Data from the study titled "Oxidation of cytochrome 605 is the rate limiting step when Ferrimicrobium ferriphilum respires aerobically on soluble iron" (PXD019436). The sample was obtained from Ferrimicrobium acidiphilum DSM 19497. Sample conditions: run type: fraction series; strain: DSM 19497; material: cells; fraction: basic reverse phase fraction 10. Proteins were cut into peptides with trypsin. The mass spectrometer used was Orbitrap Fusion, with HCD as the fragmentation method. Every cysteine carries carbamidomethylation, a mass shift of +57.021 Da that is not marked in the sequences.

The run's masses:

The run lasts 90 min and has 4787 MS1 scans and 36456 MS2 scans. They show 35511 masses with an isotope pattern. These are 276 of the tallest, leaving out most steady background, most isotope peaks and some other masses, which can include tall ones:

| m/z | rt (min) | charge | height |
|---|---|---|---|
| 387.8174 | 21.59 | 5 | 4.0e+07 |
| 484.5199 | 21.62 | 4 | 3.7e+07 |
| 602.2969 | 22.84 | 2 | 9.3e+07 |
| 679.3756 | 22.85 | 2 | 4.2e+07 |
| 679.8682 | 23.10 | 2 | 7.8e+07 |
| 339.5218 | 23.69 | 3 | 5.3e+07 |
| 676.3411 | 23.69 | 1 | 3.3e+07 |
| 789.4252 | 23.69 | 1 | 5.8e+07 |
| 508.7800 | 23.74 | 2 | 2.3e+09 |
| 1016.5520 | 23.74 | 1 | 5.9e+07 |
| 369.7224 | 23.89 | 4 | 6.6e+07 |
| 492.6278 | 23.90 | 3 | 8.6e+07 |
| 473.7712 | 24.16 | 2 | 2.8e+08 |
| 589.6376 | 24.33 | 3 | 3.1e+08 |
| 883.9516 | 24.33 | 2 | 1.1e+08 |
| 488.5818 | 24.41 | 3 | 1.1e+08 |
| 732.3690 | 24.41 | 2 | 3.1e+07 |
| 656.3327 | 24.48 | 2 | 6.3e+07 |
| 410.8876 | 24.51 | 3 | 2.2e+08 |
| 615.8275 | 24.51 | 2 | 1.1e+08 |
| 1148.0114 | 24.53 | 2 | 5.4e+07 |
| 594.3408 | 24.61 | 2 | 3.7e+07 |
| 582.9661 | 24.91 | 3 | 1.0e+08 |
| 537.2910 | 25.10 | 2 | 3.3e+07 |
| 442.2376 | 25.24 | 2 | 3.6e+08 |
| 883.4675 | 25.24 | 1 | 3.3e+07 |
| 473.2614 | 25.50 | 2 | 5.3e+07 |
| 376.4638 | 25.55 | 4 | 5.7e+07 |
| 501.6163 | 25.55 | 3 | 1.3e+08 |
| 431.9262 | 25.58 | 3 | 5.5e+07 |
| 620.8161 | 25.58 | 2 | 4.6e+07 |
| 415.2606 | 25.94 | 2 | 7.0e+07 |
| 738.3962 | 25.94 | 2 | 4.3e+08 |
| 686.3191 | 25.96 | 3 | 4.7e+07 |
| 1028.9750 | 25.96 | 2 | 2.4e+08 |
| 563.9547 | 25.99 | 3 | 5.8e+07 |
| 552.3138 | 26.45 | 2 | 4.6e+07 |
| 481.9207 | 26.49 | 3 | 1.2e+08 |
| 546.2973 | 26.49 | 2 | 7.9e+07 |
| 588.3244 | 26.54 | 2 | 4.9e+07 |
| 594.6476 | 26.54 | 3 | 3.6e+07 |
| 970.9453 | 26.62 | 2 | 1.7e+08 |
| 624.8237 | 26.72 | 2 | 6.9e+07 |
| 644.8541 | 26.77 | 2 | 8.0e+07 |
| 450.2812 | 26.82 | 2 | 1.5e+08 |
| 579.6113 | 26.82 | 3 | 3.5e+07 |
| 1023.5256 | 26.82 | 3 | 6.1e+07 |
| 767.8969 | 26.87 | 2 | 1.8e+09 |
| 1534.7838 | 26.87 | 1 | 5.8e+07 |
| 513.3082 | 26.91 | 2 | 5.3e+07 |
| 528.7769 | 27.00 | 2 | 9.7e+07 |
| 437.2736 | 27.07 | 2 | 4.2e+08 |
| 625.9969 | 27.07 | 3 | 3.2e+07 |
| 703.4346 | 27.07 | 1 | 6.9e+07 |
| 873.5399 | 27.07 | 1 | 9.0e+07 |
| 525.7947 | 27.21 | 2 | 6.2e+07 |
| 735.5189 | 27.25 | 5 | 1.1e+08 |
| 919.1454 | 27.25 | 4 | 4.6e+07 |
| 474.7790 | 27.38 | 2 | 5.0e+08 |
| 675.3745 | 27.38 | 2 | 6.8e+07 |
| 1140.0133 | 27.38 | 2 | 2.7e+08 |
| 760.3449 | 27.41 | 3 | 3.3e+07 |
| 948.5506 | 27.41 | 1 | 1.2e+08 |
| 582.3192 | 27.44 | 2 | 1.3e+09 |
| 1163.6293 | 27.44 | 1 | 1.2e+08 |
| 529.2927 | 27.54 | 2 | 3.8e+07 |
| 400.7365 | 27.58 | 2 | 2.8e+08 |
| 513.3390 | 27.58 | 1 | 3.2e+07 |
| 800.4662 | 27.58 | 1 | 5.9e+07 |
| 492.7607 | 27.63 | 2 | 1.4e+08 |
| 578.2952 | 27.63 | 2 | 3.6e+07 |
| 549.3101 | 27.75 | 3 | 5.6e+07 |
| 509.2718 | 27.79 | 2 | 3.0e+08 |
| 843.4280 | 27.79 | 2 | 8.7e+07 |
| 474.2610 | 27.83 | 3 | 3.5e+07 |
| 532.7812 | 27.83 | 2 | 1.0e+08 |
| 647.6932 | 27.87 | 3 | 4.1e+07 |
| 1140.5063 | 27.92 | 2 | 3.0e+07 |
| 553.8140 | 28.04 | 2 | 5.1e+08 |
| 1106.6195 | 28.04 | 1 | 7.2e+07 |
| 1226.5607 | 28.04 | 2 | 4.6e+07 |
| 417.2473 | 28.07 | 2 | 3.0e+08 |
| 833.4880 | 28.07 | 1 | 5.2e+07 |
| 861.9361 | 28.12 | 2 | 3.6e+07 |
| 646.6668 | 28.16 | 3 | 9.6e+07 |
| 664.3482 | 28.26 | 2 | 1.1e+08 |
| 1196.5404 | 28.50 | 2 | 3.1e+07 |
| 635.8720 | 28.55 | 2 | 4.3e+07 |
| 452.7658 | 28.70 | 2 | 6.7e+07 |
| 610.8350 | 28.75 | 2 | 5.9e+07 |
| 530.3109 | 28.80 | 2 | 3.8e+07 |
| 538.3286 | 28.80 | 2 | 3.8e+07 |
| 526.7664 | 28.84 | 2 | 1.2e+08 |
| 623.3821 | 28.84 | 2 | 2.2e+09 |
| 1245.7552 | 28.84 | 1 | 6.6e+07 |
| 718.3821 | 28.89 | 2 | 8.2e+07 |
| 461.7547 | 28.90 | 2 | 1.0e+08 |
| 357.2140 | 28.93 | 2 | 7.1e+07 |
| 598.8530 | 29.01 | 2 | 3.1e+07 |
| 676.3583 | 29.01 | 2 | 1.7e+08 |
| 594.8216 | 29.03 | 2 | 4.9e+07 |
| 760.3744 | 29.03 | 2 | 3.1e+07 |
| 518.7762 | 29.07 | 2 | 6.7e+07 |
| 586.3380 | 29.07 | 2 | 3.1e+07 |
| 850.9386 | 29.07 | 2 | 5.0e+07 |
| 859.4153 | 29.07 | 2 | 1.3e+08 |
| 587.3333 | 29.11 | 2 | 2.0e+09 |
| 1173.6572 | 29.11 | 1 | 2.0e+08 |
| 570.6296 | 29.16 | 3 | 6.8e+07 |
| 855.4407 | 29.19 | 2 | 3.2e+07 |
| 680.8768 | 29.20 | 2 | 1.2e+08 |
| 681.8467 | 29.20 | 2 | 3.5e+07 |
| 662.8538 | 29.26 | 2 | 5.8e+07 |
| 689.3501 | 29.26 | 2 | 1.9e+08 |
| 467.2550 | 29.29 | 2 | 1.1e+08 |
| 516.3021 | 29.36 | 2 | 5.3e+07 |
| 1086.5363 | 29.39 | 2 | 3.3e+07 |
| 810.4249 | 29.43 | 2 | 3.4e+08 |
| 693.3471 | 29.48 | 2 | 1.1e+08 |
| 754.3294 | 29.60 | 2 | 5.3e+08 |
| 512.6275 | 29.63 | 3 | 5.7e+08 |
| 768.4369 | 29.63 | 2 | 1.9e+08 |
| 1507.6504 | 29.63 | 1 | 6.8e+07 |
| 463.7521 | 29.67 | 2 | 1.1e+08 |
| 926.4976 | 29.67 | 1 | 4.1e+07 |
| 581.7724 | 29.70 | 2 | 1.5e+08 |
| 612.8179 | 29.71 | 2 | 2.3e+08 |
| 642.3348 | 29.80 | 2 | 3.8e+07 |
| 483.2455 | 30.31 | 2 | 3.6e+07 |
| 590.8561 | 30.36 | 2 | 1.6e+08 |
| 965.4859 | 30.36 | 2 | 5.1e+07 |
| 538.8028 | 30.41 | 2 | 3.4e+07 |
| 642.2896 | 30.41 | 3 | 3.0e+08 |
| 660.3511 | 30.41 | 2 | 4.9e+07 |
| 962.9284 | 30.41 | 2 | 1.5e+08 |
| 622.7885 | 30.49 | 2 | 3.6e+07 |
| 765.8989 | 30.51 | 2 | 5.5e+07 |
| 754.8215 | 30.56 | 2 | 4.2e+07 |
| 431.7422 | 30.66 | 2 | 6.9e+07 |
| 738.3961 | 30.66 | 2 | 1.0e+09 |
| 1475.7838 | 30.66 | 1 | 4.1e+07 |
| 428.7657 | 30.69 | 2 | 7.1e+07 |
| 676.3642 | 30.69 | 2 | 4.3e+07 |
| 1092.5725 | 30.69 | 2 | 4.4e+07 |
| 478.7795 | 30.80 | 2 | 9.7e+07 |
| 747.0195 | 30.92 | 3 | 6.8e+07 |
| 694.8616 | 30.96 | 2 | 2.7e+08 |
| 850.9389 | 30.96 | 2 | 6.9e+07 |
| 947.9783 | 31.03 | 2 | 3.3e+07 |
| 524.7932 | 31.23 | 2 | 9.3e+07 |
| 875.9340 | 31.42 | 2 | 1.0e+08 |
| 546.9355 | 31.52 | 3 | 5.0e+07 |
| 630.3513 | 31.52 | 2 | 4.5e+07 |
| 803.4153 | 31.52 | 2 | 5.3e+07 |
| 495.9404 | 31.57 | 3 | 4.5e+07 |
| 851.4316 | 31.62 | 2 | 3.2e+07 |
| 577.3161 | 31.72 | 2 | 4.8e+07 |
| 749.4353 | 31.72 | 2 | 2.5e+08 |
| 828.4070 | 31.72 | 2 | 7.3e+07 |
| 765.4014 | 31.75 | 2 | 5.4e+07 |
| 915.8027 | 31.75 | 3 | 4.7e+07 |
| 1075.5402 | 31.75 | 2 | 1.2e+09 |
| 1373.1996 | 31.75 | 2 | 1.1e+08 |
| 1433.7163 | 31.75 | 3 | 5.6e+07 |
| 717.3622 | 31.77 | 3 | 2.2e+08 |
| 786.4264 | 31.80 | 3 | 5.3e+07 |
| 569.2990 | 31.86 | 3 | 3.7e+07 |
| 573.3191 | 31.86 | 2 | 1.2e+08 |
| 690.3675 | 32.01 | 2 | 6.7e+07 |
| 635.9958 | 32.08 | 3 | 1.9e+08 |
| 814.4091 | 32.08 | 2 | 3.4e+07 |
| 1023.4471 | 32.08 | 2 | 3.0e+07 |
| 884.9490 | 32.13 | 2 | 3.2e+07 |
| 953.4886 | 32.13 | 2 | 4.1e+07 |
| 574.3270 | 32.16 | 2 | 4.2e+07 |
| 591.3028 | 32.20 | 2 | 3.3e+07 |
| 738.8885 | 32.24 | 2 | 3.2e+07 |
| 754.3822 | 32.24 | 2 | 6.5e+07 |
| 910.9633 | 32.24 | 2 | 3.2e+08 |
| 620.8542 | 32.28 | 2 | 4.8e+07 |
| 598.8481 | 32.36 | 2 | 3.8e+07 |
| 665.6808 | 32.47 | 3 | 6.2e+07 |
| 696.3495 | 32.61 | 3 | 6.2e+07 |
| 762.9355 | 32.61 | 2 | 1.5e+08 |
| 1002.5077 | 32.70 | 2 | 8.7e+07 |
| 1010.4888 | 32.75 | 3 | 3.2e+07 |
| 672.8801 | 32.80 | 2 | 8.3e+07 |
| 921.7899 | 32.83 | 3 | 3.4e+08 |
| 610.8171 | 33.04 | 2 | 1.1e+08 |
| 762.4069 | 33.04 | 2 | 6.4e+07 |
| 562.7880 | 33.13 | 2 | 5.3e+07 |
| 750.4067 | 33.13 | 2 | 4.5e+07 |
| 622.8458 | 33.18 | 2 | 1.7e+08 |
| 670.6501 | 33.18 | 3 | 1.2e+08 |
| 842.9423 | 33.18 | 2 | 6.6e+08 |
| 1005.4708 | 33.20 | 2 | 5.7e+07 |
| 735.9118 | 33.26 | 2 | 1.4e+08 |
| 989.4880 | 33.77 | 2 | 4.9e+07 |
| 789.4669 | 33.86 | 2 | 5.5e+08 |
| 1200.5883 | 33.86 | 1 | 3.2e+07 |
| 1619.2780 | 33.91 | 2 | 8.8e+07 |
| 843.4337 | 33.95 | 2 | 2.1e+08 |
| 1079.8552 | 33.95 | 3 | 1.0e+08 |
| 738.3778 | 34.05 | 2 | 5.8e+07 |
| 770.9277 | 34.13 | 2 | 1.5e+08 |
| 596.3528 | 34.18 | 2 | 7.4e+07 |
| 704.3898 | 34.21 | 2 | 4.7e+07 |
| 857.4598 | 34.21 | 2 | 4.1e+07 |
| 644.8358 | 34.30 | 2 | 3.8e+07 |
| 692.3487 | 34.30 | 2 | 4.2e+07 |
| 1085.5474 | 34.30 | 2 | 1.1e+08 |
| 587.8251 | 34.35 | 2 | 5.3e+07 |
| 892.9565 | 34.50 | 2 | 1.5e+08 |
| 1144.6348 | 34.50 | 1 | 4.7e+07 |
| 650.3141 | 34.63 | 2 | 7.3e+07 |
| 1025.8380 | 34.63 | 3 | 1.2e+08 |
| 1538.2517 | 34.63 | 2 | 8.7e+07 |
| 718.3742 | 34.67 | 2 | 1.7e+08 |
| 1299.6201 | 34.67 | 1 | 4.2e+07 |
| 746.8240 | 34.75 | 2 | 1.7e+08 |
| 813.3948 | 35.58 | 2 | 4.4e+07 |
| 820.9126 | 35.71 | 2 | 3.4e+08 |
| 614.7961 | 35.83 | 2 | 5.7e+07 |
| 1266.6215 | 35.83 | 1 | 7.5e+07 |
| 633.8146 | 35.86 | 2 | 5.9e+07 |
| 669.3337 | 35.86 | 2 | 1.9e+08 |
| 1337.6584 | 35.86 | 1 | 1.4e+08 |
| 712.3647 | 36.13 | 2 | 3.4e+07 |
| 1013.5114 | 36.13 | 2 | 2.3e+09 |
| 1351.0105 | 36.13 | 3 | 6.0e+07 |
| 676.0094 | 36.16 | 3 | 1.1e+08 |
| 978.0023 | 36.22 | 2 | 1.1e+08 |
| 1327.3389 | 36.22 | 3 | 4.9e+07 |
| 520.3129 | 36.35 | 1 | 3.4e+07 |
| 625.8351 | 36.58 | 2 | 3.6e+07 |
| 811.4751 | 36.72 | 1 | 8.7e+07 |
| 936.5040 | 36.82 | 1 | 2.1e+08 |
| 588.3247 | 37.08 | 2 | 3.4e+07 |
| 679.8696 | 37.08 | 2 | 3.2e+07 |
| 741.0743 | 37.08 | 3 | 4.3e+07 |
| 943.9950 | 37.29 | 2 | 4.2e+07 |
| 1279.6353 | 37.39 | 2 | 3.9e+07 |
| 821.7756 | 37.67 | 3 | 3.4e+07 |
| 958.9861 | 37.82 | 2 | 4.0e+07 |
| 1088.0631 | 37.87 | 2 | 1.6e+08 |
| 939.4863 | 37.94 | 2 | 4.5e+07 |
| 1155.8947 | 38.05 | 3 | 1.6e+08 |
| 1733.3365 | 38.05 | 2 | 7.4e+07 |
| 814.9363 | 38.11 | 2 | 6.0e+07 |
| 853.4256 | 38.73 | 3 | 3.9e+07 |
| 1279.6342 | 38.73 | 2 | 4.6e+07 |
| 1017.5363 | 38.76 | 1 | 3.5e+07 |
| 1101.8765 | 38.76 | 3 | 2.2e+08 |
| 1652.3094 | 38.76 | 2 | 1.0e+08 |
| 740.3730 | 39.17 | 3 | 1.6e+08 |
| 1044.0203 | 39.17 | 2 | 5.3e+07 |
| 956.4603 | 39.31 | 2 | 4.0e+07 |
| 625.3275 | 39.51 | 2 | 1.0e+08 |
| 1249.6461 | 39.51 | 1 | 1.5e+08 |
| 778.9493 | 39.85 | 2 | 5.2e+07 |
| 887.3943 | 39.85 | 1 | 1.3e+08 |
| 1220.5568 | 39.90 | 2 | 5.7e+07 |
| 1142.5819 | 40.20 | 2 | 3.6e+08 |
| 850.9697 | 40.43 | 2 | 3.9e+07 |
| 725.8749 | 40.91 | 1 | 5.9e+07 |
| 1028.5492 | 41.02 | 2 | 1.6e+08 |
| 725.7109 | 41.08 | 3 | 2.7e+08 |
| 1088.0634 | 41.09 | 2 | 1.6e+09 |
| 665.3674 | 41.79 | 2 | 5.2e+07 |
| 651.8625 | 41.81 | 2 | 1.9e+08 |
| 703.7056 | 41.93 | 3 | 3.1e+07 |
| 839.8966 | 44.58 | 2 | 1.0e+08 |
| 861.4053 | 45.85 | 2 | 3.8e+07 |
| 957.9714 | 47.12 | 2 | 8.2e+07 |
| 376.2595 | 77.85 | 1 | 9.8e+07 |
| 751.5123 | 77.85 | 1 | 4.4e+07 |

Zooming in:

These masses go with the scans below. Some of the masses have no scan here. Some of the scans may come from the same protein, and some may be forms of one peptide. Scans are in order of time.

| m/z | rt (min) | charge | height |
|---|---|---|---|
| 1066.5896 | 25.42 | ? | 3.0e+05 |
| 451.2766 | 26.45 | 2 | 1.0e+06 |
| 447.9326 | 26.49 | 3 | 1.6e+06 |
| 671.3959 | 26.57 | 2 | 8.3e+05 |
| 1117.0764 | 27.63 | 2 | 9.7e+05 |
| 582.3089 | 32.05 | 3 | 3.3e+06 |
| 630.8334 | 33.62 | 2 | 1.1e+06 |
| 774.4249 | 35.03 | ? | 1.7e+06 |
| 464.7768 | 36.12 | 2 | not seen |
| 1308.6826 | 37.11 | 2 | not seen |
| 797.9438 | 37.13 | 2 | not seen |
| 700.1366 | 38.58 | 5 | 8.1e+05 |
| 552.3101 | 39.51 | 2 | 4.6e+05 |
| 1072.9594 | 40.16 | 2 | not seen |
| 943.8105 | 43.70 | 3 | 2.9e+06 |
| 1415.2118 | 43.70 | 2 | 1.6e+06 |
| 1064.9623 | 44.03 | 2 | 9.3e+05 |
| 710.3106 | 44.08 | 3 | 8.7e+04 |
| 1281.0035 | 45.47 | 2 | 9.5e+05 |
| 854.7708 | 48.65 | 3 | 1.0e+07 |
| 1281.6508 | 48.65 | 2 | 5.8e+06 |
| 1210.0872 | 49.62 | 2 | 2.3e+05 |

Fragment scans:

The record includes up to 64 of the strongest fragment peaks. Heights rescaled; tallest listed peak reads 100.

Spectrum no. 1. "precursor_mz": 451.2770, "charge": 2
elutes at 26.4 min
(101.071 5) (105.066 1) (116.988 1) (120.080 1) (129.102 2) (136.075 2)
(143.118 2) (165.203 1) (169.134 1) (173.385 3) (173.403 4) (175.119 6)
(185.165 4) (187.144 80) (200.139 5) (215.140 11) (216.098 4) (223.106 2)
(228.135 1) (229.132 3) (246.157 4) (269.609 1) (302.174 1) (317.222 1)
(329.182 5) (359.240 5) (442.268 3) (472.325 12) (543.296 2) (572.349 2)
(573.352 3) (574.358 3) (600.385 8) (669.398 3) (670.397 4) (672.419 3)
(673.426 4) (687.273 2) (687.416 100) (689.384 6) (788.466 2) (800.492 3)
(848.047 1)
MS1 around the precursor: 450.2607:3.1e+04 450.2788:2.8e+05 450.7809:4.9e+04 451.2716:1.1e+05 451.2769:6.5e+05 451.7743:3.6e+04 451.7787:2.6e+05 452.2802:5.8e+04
Peptide call: TISQLIAR [firm]
What each peak is: 101.071 immonium Q; 175.119 y1; 187.144 a2; 215.140 b2; 216.098 int(SQ); 229.132 y2-17; 246.157 y2; 302.174 b3; 329.182 int(ISQ); 359.240 y3; 442.268 parent-18^2; 472.325 y4; 600.385 y5; 670.397 y6-17; 687.416 y6; 800.492 y7

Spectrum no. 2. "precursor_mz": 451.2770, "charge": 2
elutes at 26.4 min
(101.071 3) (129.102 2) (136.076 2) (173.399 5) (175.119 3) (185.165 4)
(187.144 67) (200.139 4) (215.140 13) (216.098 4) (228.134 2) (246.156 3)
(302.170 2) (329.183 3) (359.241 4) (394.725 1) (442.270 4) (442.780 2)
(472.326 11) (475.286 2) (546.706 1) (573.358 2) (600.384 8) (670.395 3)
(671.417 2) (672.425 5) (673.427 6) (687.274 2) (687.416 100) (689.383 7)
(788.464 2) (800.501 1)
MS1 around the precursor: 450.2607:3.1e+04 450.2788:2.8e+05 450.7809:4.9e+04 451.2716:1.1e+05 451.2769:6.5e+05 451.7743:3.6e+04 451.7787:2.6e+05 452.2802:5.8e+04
The same precursor as scan 1 and at about the same time. The peaks in common include that scan's b3, y1, y2, y3, y4, y5, y6 and y7.
Peptide call: TISQLIAR [firm]
What each peak is: 101.071 immonium Q; 175.119 y1; 187.144 a2; 215.140 b2; 216.098 int(SQ); 246.156 y2; 302.170 b3; 329.183 int(ISQ); 359.241 y3; 442.270 parent-18^2; 472.326 y4; 600.384 y5; 670.395 y6-17; 687.416 y6; 800.501 y7

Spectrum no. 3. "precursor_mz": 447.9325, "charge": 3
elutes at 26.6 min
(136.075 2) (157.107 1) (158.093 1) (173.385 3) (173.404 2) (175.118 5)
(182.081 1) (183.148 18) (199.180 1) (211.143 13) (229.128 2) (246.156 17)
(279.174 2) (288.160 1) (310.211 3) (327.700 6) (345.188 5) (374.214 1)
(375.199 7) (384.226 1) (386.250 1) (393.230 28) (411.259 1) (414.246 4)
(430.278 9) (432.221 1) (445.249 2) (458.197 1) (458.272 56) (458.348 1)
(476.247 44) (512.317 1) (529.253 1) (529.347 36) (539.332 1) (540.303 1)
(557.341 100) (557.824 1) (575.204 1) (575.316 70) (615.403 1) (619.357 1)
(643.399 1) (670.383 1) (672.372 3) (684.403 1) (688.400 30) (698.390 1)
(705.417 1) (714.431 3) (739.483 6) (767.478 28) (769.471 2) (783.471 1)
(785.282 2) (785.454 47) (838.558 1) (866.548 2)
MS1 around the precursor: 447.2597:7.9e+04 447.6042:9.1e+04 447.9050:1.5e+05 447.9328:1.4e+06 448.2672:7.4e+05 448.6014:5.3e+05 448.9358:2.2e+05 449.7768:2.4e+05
Peptide call: RSTLVPLVTEAR [firm]
What each peak is: 157.107 y1-18; 158.093 y1-17; 175.118 y1; 183.148 int(PL-28); 211.143 int(PL); 229.128 y2-17; 246.156 y2; 279.174 b5^2; 288.160 y5^2; 310.211 int(LVP); 327.700 b6^2; 345.188 b3; 375.199 y3; 384.226 y7-18^2; 393.230 y7^2; 411.259 int(TLVP); 430.278 a4; 458.272 b4; 476.247 y4; 529.347 a5; 539.332 b5-18; 540.303 b10-17^2; 557.341 b5; 575.316 y5; 670.383 y6-18; 688.400 y6; 739.483 a7; 767.478 b7; 785.454 y7; 866.548 b8

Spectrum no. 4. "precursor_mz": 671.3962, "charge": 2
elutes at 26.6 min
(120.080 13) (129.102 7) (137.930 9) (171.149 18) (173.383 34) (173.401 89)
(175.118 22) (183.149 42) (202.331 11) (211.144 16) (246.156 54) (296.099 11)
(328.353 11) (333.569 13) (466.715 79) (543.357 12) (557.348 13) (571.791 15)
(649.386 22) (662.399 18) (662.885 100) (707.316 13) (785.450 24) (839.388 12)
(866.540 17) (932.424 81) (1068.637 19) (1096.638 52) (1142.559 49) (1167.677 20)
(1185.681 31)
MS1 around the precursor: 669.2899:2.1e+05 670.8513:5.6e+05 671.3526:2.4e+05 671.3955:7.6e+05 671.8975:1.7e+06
Same neutral mass as scan 3, in a different charge state and at about the same time. Shared peaks include scan 3's b5, b8, y1, y2 and y7.
Peptide call: RSTLVPLVTEAR [good]
What each peak is: 175.118 y1; 246.156 y2; 557.348 b5; 662.399 parent-18^2; 662.885 parent-17^2; 785.450 y7; 866.540 b8; 1068.637 a10; 1096.638 b10; 1167.677 b11; 1185.681 y11

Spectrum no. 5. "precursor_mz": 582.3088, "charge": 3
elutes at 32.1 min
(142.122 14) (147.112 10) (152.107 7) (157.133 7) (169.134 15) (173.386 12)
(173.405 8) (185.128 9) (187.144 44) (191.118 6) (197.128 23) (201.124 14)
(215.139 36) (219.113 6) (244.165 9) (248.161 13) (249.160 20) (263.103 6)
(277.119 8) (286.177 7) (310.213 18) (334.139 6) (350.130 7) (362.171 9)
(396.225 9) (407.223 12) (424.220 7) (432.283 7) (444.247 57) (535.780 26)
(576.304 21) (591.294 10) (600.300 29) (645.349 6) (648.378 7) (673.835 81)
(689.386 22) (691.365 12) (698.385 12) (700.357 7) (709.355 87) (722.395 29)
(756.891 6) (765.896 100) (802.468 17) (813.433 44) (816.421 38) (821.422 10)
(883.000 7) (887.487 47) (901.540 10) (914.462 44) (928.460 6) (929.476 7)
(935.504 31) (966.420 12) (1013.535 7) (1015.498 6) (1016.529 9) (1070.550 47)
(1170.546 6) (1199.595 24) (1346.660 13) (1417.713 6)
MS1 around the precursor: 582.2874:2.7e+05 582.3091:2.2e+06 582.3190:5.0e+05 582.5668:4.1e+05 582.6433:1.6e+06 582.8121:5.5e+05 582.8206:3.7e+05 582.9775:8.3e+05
Peptide call: LTLAFEGVTDHEALTK [firm]
What each peak is: 147.112 y1; 157.133 int(LA-28); 185.128 int(LA); 187.144 a2; 191.118 int(AF-28); 197.128 b2-18; 201.124 int(VT); 215.139 b2; 219.113 int(AF); 248.161 y2; 277.119 int(FE); 286.177 int(TLA); 310.213 b3-18; 334.139 int(FEG); 432.283 y4; 535.780 y10^2; 576.304 parent-18^3; 591.294 y11-18^2; 600.300 y11^2; 673.835 y12^2; 698.385 y6; 709.355 y13^2; 756.891 y14-18^2; 765.896 y14^2; 816.421 y15^2; 914.462 y8; 1013.535 y9; 1070.550 y10; 1199.595 y11; 1346.660 y12; 1417.713 y13

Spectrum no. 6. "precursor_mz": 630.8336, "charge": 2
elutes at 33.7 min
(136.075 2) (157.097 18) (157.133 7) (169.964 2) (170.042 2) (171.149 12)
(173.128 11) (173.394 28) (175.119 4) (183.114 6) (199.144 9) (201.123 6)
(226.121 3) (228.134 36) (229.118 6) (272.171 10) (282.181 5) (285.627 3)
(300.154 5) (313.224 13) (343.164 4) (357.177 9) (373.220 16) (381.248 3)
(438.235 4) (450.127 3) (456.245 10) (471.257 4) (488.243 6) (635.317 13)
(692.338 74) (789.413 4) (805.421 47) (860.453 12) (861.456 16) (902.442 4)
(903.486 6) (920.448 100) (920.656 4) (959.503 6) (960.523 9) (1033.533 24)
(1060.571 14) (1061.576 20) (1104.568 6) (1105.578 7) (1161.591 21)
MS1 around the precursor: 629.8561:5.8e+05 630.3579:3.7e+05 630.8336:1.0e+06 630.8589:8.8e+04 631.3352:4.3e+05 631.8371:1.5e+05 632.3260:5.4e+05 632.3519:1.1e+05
Peptide call: VGAIDLGFDTPR [firm]
What each peak is: 157.097 b2; 175.119 y1; 201.123 int(ID-28); 228.134 b3; 229.118 int(ID); 272.171 y2; 300.154 int(AID); 357.177 int(GAID); 373.220 y3; 438.235 b5-18; 456.245 b5; 488.243 y4; 635.317 y5; 692.338 y6; 805.421 y7; 902.442 y8-18; 920.448 y8; 1033.533 y9; 1104.568 y10; 1105.578 y10 iso1; 1161.591 y11

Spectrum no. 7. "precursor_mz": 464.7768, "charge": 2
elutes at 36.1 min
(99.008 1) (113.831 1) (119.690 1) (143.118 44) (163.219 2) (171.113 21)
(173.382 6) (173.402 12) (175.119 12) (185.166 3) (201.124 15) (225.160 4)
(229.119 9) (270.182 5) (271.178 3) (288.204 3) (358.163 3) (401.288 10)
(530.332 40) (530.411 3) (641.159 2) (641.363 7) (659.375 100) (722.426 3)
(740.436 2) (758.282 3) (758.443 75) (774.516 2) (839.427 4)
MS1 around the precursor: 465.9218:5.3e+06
Peptide call: GLVEELLR [firm]
What each peak is: 143.118 a2; 171.113 b2; 175.119 y1; 201.124 int(VE-28); 229.119 int(VE); 270.182 b3; 271.178 y2-17; 288.204 y2; 358.163 int(VEE); 401.288 y3; 530.332 y4; 659.375 y5; 740.436 y6-18; 758.443 y6

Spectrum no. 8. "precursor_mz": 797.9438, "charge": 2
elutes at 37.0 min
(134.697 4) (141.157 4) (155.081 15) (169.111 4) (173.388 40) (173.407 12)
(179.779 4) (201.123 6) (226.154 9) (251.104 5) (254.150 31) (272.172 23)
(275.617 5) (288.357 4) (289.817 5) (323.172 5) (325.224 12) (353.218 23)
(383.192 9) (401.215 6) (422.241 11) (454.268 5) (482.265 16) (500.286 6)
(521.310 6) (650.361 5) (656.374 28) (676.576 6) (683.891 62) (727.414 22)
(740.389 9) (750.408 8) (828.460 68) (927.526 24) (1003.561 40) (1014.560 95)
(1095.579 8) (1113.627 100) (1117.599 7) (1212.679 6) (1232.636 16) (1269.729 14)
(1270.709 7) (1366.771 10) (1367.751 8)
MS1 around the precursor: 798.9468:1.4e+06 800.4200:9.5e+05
Peptide call: DLPGVVSVTAGVVEPR [firm]
What each peak is: 155.081 int(PG); 201.123 a2; 254.150 int(PGV); 272.172 y2; 353.218 int(PGVV); 383.192 b4; 401.215 y3; 454.268 a5; 482.265 b5; 500.286 y4; 650.361 b7-18; 656.374 y6; 683.891 y14^2; 727.414 y7; 828.460 y8; 927.526 y9; 1014.560 y10; 1113.627 y11; 1269.729 y13; 1366.771 y14

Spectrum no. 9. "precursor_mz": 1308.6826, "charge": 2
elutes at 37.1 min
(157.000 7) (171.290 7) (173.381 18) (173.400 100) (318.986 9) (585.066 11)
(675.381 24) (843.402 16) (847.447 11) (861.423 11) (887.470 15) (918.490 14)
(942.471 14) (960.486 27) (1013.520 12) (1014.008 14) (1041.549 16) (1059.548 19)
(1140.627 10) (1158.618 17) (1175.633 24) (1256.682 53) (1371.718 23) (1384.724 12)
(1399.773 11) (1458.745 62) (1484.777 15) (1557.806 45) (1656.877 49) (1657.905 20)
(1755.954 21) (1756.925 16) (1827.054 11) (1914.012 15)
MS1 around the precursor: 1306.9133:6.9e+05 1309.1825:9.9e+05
Peptide call: TGLAMGATSAVVVSDPQLAGADALTTAK [good]
What each peak is: 843.402 b10-18; 847.447 y9; 861.423 b10; 918.490 y10; 942.471 b11-18; 960.486 b11; 1041.549 b12-18; 1059.548 b12; 1140.627 b13-18; 1158.618 b13; 1256.682 y13; 1371.718 y14; 1458.745 y15; 1557.806 y16; 1656.877 y17; 1755.954 y18; 1914.012 y20

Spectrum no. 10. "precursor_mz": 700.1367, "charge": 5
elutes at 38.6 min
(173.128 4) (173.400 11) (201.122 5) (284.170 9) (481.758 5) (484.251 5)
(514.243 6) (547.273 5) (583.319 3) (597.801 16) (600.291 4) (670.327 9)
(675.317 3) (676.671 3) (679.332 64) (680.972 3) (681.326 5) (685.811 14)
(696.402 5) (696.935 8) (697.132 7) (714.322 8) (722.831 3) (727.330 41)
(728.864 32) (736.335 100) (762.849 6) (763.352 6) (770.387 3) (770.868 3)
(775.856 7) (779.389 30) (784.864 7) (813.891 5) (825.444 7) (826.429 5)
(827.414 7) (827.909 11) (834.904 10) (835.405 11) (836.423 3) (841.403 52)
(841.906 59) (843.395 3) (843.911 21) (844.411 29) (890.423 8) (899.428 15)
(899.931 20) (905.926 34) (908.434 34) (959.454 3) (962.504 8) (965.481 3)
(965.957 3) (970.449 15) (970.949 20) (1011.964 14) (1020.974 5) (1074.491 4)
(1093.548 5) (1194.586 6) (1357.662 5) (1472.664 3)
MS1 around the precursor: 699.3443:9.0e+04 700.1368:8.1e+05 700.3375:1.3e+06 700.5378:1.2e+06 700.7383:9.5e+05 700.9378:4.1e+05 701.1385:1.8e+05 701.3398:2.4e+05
Peptide call: DLIYCHRPDAETPIEETVYTMHELVAEHK [firm]
What each peak is: 201.122 a2; 284.170 y2; 481.758 y8^2; 484.251 y4; 547.273 y9^2; 583.319 y5; 597.801 y10^2; 670.327 y11-18^2; 679.332 y11^2; 685.811 b11^2; 696.402 y6; 727.330 b12-18^2; 728.864 y12^2; 736.335 b12^2; 770.387 y13-18^2; 770.868 y13-17^2; 775.856 b13-18^2; 779.389 y13^2; 784.864 b13^2; 825.444 y7; 834.904 y14-18^2; 835.405 y14-17^2; 841.403 b14^2; 841.906 b14^2 iso1; 843.911 y14^2; 844.411 y14^2 iso1; 899.428 y15-18^2; 899.931 y15-18^2 iso1; 905.926 b15^2; 908.434 y15^2; 962.504 y8; 970.449 b16^2; 970.949 b16^2 iso1; 1011.964 b17-18^2; 1020.974 b17^2; 1093.548 y9; 1194.586 y10; 1357.662 y11

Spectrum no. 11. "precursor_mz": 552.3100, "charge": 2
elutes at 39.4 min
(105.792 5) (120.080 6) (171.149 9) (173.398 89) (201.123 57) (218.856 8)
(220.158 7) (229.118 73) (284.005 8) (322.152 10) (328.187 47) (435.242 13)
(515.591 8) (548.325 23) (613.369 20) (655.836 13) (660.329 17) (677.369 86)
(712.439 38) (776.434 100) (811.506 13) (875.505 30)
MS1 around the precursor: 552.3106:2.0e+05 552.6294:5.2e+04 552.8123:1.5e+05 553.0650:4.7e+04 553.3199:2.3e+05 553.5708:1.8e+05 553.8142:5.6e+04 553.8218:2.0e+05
Peptide call: DLVVELLM[Oxidation]R [firm]
What each peak is: 201.123 a2; 229.118 b2; 322.152 y2; 328.187 b3; 435.242 y3; 548.325 y4; 613.369 y5-64; 660.329 y5-17; 677.369 y5; 712.439 y6-64; 776.434 y6; 811.506 y7-64; 875.505 y7

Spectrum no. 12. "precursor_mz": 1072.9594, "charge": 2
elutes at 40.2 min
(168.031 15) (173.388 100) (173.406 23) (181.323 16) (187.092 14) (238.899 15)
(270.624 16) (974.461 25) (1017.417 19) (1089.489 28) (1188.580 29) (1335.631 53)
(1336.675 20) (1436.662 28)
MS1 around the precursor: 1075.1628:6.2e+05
Peptide call: ETDTM[Oxidation]DTFVDSSWYYLR [good]
What each peak is: 974.461 y7; 1089.489 y8; 1188.580 y9; 1335.631 y10; 1436.662 y11

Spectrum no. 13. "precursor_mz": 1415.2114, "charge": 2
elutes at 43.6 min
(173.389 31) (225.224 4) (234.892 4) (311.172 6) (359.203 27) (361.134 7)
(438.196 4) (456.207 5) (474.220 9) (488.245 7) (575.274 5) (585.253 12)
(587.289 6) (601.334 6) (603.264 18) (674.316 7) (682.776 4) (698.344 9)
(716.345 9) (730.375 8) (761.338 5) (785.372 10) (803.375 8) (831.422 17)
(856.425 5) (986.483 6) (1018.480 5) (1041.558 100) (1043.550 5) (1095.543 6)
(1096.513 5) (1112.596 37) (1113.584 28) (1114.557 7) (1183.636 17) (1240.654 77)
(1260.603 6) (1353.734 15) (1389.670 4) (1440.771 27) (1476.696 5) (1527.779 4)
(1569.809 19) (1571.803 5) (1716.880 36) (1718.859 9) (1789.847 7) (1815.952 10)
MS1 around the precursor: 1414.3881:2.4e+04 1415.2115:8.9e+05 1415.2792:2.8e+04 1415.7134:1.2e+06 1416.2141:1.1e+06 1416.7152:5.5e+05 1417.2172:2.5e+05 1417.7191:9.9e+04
Peptide call: EISSGEISPNVFESIGAAPITQ[Deamidated]LEPSR [firm]
What each peak is: 311.172 int(PNV); 359.203 y3; 361.134 int(SSGE); 456.207 b5-18; 474.220 b5; 488.245 y4; 585.253 b6-18; 601.334 y5; 603.264 b6; 674.316 int(PNVFES); 698.344 b7-18; 716.345 b7; 730.375 y6; 785.372 b8-18; 803.375 b8; 831.422 y7; 1041.558 y9; 1095.543 b11-18; 1096.513 b11-17; 1112.596 y10; 1183.636 y11; 1240.654 y12; 1260.603 b12; 1353.734 y13; 1389.670 b13; 1440.771 y14; 1476.696 b14; 1569.809 y15; 1716.880 y16; 1815.952 y17

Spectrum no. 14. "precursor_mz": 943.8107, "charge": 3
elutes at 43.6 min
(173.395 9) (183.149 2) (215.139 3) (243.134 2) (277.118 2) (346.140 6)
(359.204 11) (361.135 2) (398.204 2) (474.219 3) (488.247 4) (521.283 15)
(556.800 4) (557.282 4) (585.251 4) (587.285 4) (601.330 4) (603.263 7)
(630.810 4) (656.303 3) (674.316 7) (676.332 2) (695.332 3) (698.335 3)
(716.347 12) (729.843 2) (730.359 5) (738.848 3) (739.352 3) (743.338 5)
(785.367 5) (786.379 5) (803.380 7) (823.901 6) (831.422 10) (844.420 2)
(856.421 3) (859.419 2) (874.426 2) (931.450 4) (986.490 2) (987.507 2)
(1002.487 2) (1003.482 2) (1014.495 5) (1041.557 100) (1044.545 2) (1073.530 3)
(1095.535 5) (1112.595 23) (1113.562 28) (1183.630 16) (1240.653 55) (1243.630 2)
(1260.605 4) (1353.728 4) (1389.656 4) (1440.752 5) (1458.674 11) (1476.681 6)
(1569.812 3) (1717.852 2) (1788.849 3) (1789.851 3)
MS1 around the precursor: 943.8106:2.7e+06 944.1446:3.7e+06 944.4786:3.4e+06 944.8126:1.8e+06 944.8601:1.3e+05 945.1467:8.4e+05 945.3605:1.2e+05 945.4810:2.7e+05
Same neutral mass as scan 13, at another charge and at about the same time. Shared peaks include scan 13's y7, y9, y10, y11, y12, y13, y14 and y15.
Peptide call: EISSGEISPNVFESIGAAPITQ[Deamidated]LEPSR [firm]
What each peak is: 215.139 a2; 243.134 b2; 277.118 int(FE); 359.204 y3; 361.135 int(SSGE); 398.204 int(SPNV); 474.219 b5; 488.247 y4; 521.283 y9^2; 556.800 y10^2; 585.251 b6-18; 587.285 int(PNVFE); 601.330 y5; 603.263 b6; 674.316 int(PNVFES); 698.335 b7-18; 716.347 b7; 785.367 b8-18; 803.380 b8; 831.422 y7; 1041.557 y9; 1095.535 b11-18; 1112.595 y10; 1183.630 y11; 1240.653 y12; 1260.605 b12; 1353.728 y13; 1389.656 b13; 1440.752 y14; 1458.674 b14-18; 1476.681 b14; 1569.812 y15; 1788.849 b18; 1789.851 b18 iso1

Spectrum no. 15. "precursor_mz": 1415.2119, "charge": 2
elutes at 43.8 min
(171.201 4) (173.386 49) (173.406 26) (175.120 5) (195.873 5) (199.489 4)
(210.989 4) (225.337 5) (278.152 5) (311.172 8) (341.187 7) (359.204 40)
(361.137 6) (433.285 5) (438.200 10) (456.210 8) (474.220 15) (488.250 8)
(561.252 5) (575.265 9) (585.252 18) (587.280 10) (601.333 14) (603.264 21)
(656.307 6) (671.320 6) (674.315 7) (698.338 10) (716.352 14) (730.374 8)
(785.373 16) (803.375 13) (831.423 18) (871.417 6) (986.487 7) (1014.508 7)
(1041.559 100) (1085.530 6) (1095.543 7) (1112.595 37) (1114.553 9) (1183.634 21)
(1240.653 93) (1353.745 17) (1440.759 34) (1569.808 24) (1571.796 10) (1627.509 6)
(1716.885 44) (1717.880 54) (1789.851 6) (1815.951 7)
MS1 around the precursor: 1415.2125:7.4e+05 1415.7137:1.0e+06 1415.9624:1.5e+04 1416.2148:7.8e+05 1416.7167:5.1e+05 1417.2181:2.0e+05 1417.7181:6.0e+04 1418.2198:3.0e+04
The same precursor as scan 13 and at about the same time. The peaks in common include scan 13's y10, y11, y12, y13, y14, y15, y16 and y17.
Peptide call: EISSGEISPNVFESIGAAPITQ[Deamidated]LEPSR [firm]
What each peak is: 175.120 y1; 311.172 int(PNV); 359.204 y3; 361.137 int(SSGE); 456.210 b5-18; 474.220 b5; 488.250 y4; 575.265 a6; 585.252 b6-18; 587.280 int(PNVFE); 601.333 y5; 603.264 b6; 674.315 int(PNVFES); 698.338 b7-18; 716.352 b7; 730.374 y6; 785.373 b8-18; 803.375 b8; 831.423 y7; 1041.559 y9; 1095.543 b11-18; 1112.595 y10; 1183.634 y11; 1240.653 y12; 1353.745 y13; 1440.759 y14; 1569.808 y15; 1716.885 y16; 1717.880 y16 iso1; 1815.951 y17

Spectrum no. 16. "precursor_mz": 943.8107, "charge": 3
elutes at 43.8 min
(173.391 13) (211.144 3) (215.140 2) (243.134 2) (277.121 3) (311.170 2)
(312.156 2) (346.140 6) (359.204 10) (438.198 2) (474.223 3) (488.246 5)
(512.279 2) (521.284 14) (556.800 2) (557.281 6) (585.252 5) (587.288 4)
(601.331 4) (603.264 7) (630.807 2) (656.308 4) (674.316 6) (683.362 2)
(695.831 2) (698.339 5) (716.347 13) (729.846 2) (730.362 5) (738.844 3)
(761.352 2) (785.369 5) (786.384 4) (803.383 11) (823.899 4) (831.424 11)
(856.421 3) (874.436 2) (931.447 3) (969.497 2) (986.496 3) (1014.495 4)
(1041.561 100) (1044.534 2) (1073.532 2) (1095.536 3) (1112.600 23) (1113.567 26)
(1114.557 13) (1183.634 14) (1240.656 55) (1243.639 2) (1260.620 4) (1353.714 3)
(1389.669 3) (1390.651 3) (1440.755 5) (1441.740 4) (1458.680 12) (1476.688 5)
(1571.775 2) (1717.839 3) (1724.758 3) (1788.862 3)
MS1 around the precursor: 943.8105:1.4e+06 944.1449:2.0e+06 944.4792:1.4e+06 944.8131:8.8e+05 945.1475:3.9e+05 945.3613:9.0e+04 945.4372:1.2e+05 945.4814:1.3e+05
Same precursor as scan 14 and at about the same time. Recurring here: that scan's y7, y9, y9^2, y10, y10^2, y11, y12 and y14.
Peptide call: EISSGEISPNVFESIGAAPITQ[Deamidated]LEPSR [firm]
What each peak is: 211.144 int(PI); 215.140 a2; 243.134 b2; 277.121 int(FE); 311.170 int(PNV); 312.156 b3-18; 359.204 y3; 474.223 b5; 488.246 y4; 512.279 y9-18^2; 521.284 y9^2; 556.800 y10^2; 585.252 b6-18; 587.288 int(PNVFE); 601.331 y5; 603.264 b6; 674.316 int(PNVFES); 683.362 int(PITQ[Deamidated]LE); 698.339 b7-18; 716.347 b7; 785.369 b8-18; 803.383 b8; 831.424 y7; 1041.561 y9; 1095.536 b11-18; 1112.600 y10; 1183.634 y11; 1240.656 y12; 1260.620 b12; 1389.669 b13; 1440.755 y14; 1458.680 b14-18; 1476.688 b14; 1571.775 b15-18; 1717.839 b17; 1788.862 b18

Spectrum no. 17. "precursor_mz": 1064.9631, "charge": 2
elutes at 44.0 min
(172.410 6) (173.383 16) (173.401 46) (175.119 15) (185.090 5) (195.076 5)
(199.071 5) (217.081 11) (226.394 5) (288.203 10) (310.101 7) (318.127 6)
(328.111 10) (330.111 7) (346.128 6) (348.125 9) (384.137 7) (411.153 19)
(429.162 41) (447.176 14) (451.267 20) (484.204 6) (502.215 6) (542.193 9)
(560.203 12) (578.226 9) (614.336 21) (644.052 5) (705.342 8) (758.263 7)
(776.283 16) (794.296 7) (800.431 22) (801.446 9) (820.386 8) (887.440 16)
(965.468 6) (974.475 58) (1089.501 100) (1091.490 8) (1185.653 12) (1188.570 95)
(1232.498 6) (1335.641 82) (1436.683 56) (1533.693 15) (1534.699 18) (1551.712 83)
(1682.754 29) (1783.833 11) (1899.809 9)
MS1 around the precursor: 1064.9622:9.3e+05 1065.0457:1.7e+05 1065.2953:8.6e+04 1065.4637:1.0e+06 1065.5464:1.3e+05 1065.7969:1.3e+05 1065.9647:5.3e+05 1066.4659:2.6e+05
Relative to scan 12, the neutral mass is about 15.99 Da lighter. The peaks in common include that scan's y7, y8, y9, y10 and y11.
Peptide call: ETDTMDTFVDSSWYYLR [firm]
What each peak is: 175.119 y1; 199.071 int(TD-18); 217.081 int(TD); 288.203 y2; 318.127 a3; 328.111 b3-18; 330.111 int(DTM-18); 346.128 b3; 348.125 int(DTM); 429.162 b4-18; 447.176 b4; 451.267 y3; 560.203 b5-18; 614.336 y4; 776.283 b7-18; 794.296 b7; 887.440 y6; 974.475 y7; 1089.501 y8; 1188.570 y9; 1335.641 y10; 1436.683 y11; 1533.693 y12-18; 1534.699 y12-17; 1551.712 y12; 1682.754 y13

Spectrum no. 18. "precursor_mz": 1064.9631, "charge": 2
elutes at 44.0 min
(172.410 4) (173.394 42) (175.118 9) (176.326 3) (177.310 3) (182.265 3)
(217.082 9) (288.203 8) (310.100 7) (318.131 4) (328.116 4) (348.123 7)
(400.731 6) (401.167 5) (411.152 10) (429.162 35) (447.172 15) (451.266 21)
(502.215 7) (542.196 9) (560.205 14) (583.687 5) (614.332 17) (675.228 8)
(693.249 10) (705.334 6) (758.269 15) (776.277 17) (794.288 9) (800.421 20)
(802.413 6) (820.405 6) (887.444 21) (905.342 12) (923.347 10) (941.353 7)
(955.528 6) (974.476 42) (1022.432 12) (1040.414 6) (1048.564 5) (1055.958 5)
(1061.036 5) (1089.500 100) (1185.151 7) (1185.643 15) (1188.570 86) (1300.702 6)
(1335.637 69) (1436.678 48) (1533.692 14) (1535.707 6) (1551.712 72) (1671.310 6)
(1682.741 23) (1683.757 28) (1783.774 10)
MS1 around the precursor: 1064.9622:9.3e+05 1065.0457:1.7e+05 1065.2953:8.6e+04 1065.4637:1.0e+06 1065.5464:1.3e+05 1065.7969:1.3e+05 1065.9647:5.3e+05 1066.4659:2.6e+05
Same precursor as scan 17 and at about the same time. Recurring here: that scan's y6, y7, y8, y9, y10, y11, y12 and y13.
Peptide call: ETDTMDTFVDSSWYYLR [firm]
What each peak is: 175.118 y1; 217.082 int(TD); 288.203 y2; 318.131 a3; 328.116 b3-18; 348.123 int(DTM); 429.162 b4-18; 447.172 b4; 451.266 y3; 560.205 b5-18; 614.332 y4; 675.228 b6-18; 693.249 b6; 776.277 b7-18; 794.288 b7; 800.421 y5; 887.444 y6; 923.347 b8-18; 941.353 b8; 974.476 y7; 1022.432 b9-18; 1040.414 b9; 1055.958 parent-18^2; 1089.500 y8; 1188.570 y9; 1335.637 y10; 1436.678 y11; 1533.692 y12-18; 1551.712 y12; 1682.741 y13; 1683.757 y13 iso1; 1783.774 y14

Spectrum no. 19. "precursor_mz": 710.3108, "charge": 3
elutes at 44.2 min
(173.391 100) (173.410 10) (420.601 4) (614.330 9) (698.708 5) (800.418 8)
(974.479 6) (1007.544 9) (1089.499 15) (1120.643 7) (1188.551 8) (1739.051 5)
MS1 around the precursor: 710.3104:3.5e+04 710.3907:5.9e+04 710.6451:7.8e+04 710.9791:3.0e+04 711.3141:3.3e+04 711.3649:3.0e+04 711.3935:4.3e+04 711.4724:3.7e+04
The same neutral mass as scan 17, in a different charge state and at about the same time. Recurring here: that scan's y4, y7, y8 and y9.
Peptide call: ETDTMDTFVDSSWYYLR [good]
What each peak is: 614.330 y4; 800.418 y5; 974.479 y7; 1089.499 y8; 1188.551 y9

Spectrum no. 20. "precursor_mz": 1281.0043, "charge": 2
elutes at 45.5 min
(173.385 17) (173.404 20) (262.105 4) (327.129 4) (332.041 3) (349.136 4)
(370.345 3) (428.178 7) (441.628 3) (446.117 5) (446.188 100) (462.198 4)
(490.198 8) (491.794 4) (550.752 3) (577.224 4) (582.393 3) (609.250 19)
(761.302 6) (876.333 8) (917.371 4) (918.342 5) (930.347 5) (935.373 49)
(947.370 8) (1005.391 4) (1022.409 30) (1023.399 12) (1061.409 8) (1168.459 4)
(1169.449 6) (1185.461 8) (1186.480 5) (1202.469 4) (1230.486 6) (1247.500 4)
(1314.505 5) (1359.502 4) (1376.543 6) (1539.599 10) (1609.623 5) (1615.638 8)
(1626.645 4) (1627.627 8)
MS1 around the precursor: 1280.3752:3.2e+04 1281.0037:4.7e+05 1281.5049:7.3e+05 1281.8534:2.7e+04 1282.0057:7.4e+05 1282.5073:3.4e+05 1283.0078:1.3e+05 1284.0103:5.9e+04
Peptide call: none found

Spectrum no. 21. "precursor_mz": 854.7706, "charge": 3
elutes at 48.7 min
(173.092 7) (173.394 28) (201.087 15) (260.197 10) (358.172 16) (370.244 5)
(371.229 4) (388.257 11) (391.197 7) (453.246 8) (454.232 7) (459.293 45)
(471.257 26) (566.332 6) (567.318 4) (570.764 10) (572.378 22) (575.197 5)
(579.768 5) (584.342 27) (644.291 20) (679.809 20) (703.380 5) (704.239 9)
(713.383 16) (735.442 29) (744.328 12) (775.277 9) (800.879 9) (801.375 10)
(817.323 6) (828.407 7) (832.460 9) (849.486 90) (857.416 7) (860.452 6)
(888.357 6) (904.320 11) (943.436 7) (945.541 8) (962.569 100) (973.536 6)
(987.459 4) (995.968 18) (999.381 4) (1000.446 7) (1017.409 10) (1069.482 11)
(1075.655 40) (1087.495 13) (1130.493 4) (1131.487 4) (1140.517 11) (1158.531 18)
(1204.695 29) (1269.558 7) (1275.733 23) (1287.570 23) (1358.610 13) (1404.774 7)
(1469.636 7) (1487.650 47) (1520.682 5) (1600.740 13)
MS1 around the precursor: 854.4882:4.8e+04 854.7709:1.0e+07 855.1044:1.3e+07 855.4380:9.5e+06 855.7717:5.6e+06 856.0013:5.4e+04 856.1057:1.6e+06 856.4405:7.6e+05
Peptide call: TAGQIIEDDGSAEAEIINYLAQIK [firm]
What each peak is: 173.092 b2; 201.087 int(AE); 260.197 y2; 358.172 b4; 370.244 y3-18; 371.229 y3-17; 388.257 y3; 391.197 int(INY); 453.246 b5-18; 454.232 b5-17; 459.293 y4; 471.257 b5; 566.332 b6-18; 567.318 b6-17; 572.378 y5; 584.342 b6; 713.383 b7; 735.442 y6; 828.407 b8; 832.460 y7-17; 849.486 y7; 943.436 b9; 945.541 y8-17; 962.569 y8; 1069.482 b11-18; 1075.655 y9; 1087.495 b11; 1140.517 b12-18; 1158.531 b12; 1204.695 y10; 1269.558 b13-18; 1275.733 y11; 1287.570 b13; 1358.610 b14; 1404.774 y12; 1469.636 b15-18; 1487.650 b15; 1600.740 b16

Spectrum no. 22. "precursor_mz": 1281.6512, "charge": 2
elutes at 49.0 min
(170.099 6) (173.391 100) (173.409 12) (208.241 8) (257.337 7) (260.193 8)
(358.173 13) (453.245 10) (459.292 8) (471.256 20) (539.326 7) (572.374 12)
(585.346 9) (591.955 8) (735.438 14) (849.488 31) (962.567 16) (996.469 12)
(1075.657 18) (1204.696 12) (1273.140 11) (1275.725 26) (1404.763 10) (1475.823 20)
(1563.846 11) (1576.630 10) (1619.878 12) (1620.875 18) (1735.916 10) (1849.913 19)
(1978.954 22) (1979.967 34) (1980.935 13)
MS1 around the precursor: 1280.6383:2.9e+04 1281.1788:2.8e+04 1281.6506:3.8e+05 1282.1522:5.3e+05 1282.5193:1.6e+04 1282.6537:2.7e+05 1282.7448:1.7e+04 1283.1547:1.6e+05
The same neutral mass as scan 21, in a different charge state and at about the same time. Recurring here: that scan's y5, y6, y7, y8, y9, y10, y11 and y12.
Peptide call: TAGQIIEDDGSAEAEIINYLAQIK [firm]
What each peak is: 260.193 y2; 358.173 b4; 453.245 b5-18; 459.292 y4; 471.256 b5; 572.374 y5; 735.438 y6; 849.488 y7; 962.567 y8; 1075.657 y9; 1204.696 y10; 1273.140 parent-17^2; 1275.725 y11; 1404.763 y12; 1475.823 y13; 1619.878 y15; 1620.875 y15 iso1; 1849.913 y17; 1978.954 y18; 1979.967 y18 iso1

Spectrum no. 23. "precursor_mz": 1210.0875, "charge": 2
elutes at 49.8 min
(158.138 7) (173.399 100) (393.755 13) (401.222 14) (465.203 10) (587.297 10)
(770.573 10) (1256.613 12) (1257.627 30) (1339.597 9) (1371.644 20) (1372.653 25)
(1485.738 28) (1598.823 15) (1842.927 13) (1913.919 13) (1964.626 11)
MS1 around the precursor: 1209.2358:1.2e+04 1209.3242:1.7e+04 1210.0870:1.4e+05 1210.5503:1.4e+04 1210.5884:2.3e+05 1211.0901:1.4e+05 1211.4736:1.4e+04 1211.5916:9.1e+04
Peptide call: ITQYADELLDGLEELEWPQ[Deamidated]R [good]
What each peak is: 401.222 y3; 587.297 y4; 1257.627 y10; 1372.653 y11; 1485.738 y12; 1598.823 y13; 1913.919 y16

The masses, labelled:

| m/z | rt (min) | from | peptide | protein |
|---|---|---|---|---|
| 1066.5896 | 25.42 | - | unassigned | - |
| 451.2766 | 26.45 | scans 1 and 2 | TISQLIAR | leuS |
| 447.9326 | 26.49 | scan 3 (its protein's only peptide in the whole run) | RSTLVPLVTEAR | pckG (rests on one peptide) |
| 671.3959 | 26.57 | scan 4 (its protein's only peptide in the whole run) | RSTLVPLVTEAR | pckG (rests on one peptide) |
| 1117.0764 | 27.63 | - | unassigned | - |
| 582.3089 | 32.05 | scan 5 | LTLAFEGVTDHEALTK | yjjK |
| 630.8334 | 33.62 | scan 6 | VGAIDLGFDTPR | yjjK |
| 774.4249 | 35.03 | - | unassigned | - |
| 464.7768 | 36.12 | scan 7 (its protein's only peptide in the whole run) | GLVEELLR | cph22 (rests on one peptide) |
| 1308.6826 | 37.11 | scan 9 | TGLAMGATSAVVVSDPQLAGADALTTAK | etfB2 |
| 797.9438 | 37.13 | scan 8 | DLPGVVSVTAGVVEPR | etfB2 |
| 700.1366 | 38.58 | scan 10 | DLIYCHRPDAETPIEETVYTMHELVAEHK | gpr1 |
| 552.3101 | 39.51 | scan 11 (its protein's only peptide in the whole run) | DLVVELLM[Oxidation]R | lolD (rests on one peptide) |
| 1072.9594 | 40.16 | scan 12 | ETDTM[Oxidation]DTFVDSSWYYLR | leuS |
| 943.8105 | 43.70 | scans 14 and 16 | EISSGEISPNVFESIGAAPITQ[Deamidated]LEPSR | Molybdate ABC transporter periplasmic substrate-binding protein (A0A0D8FQA8) |
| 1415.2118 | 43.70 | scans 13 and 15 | EISSGEISPNVFESIGAAPITQ[Deamidated]LEPSR | Molybdate ABC transporter periplasmic substrate-binding protein (A0A0D8FQA8) |
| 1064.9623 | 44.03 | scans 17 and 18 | ETDTMDTFVDSSWYYLR | leuS |
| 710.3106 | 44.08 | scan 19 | ETDTMDTFVDSSWYYLR | leuS |
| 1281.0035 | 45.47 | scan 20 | unassigned | - |
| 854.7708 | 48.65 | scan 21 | TAGQIIEDDGSAEAEIINYLAQIK | etfB2 |
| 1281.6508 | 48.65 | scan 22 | TAGQIIEDDGSAEAEIINYLAQIK | etfB2 |
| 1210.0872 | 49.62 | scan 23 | ITQYADELLDGLEELEWPQ[Deamidated]R | leuS |

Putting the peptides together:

- Scans 1, 2, 12, 17, 18, 19 and 23: 3 peptides of Leucine--tRNA ligase (leuS, A0A0D8FV22). These scans cover residues 205-224, 498-514 and 669-676 of its 820 residues.
- Scans 5 and 6: 2 peptides of Putative ABC transporter ATP-binding protein YjjK (yjjK, A0A0D8FV61). These scans cover residues 258-269 and 540-555 of its 587 residues.
- Scans 8, 9, 21 and 22: 3 peptides of Electron transfer flavoprotein subunit beta (etfB2, A0A0D8FTU7). These scans cover residues 73-100, 170-185 and 228-251 of its 253 residues.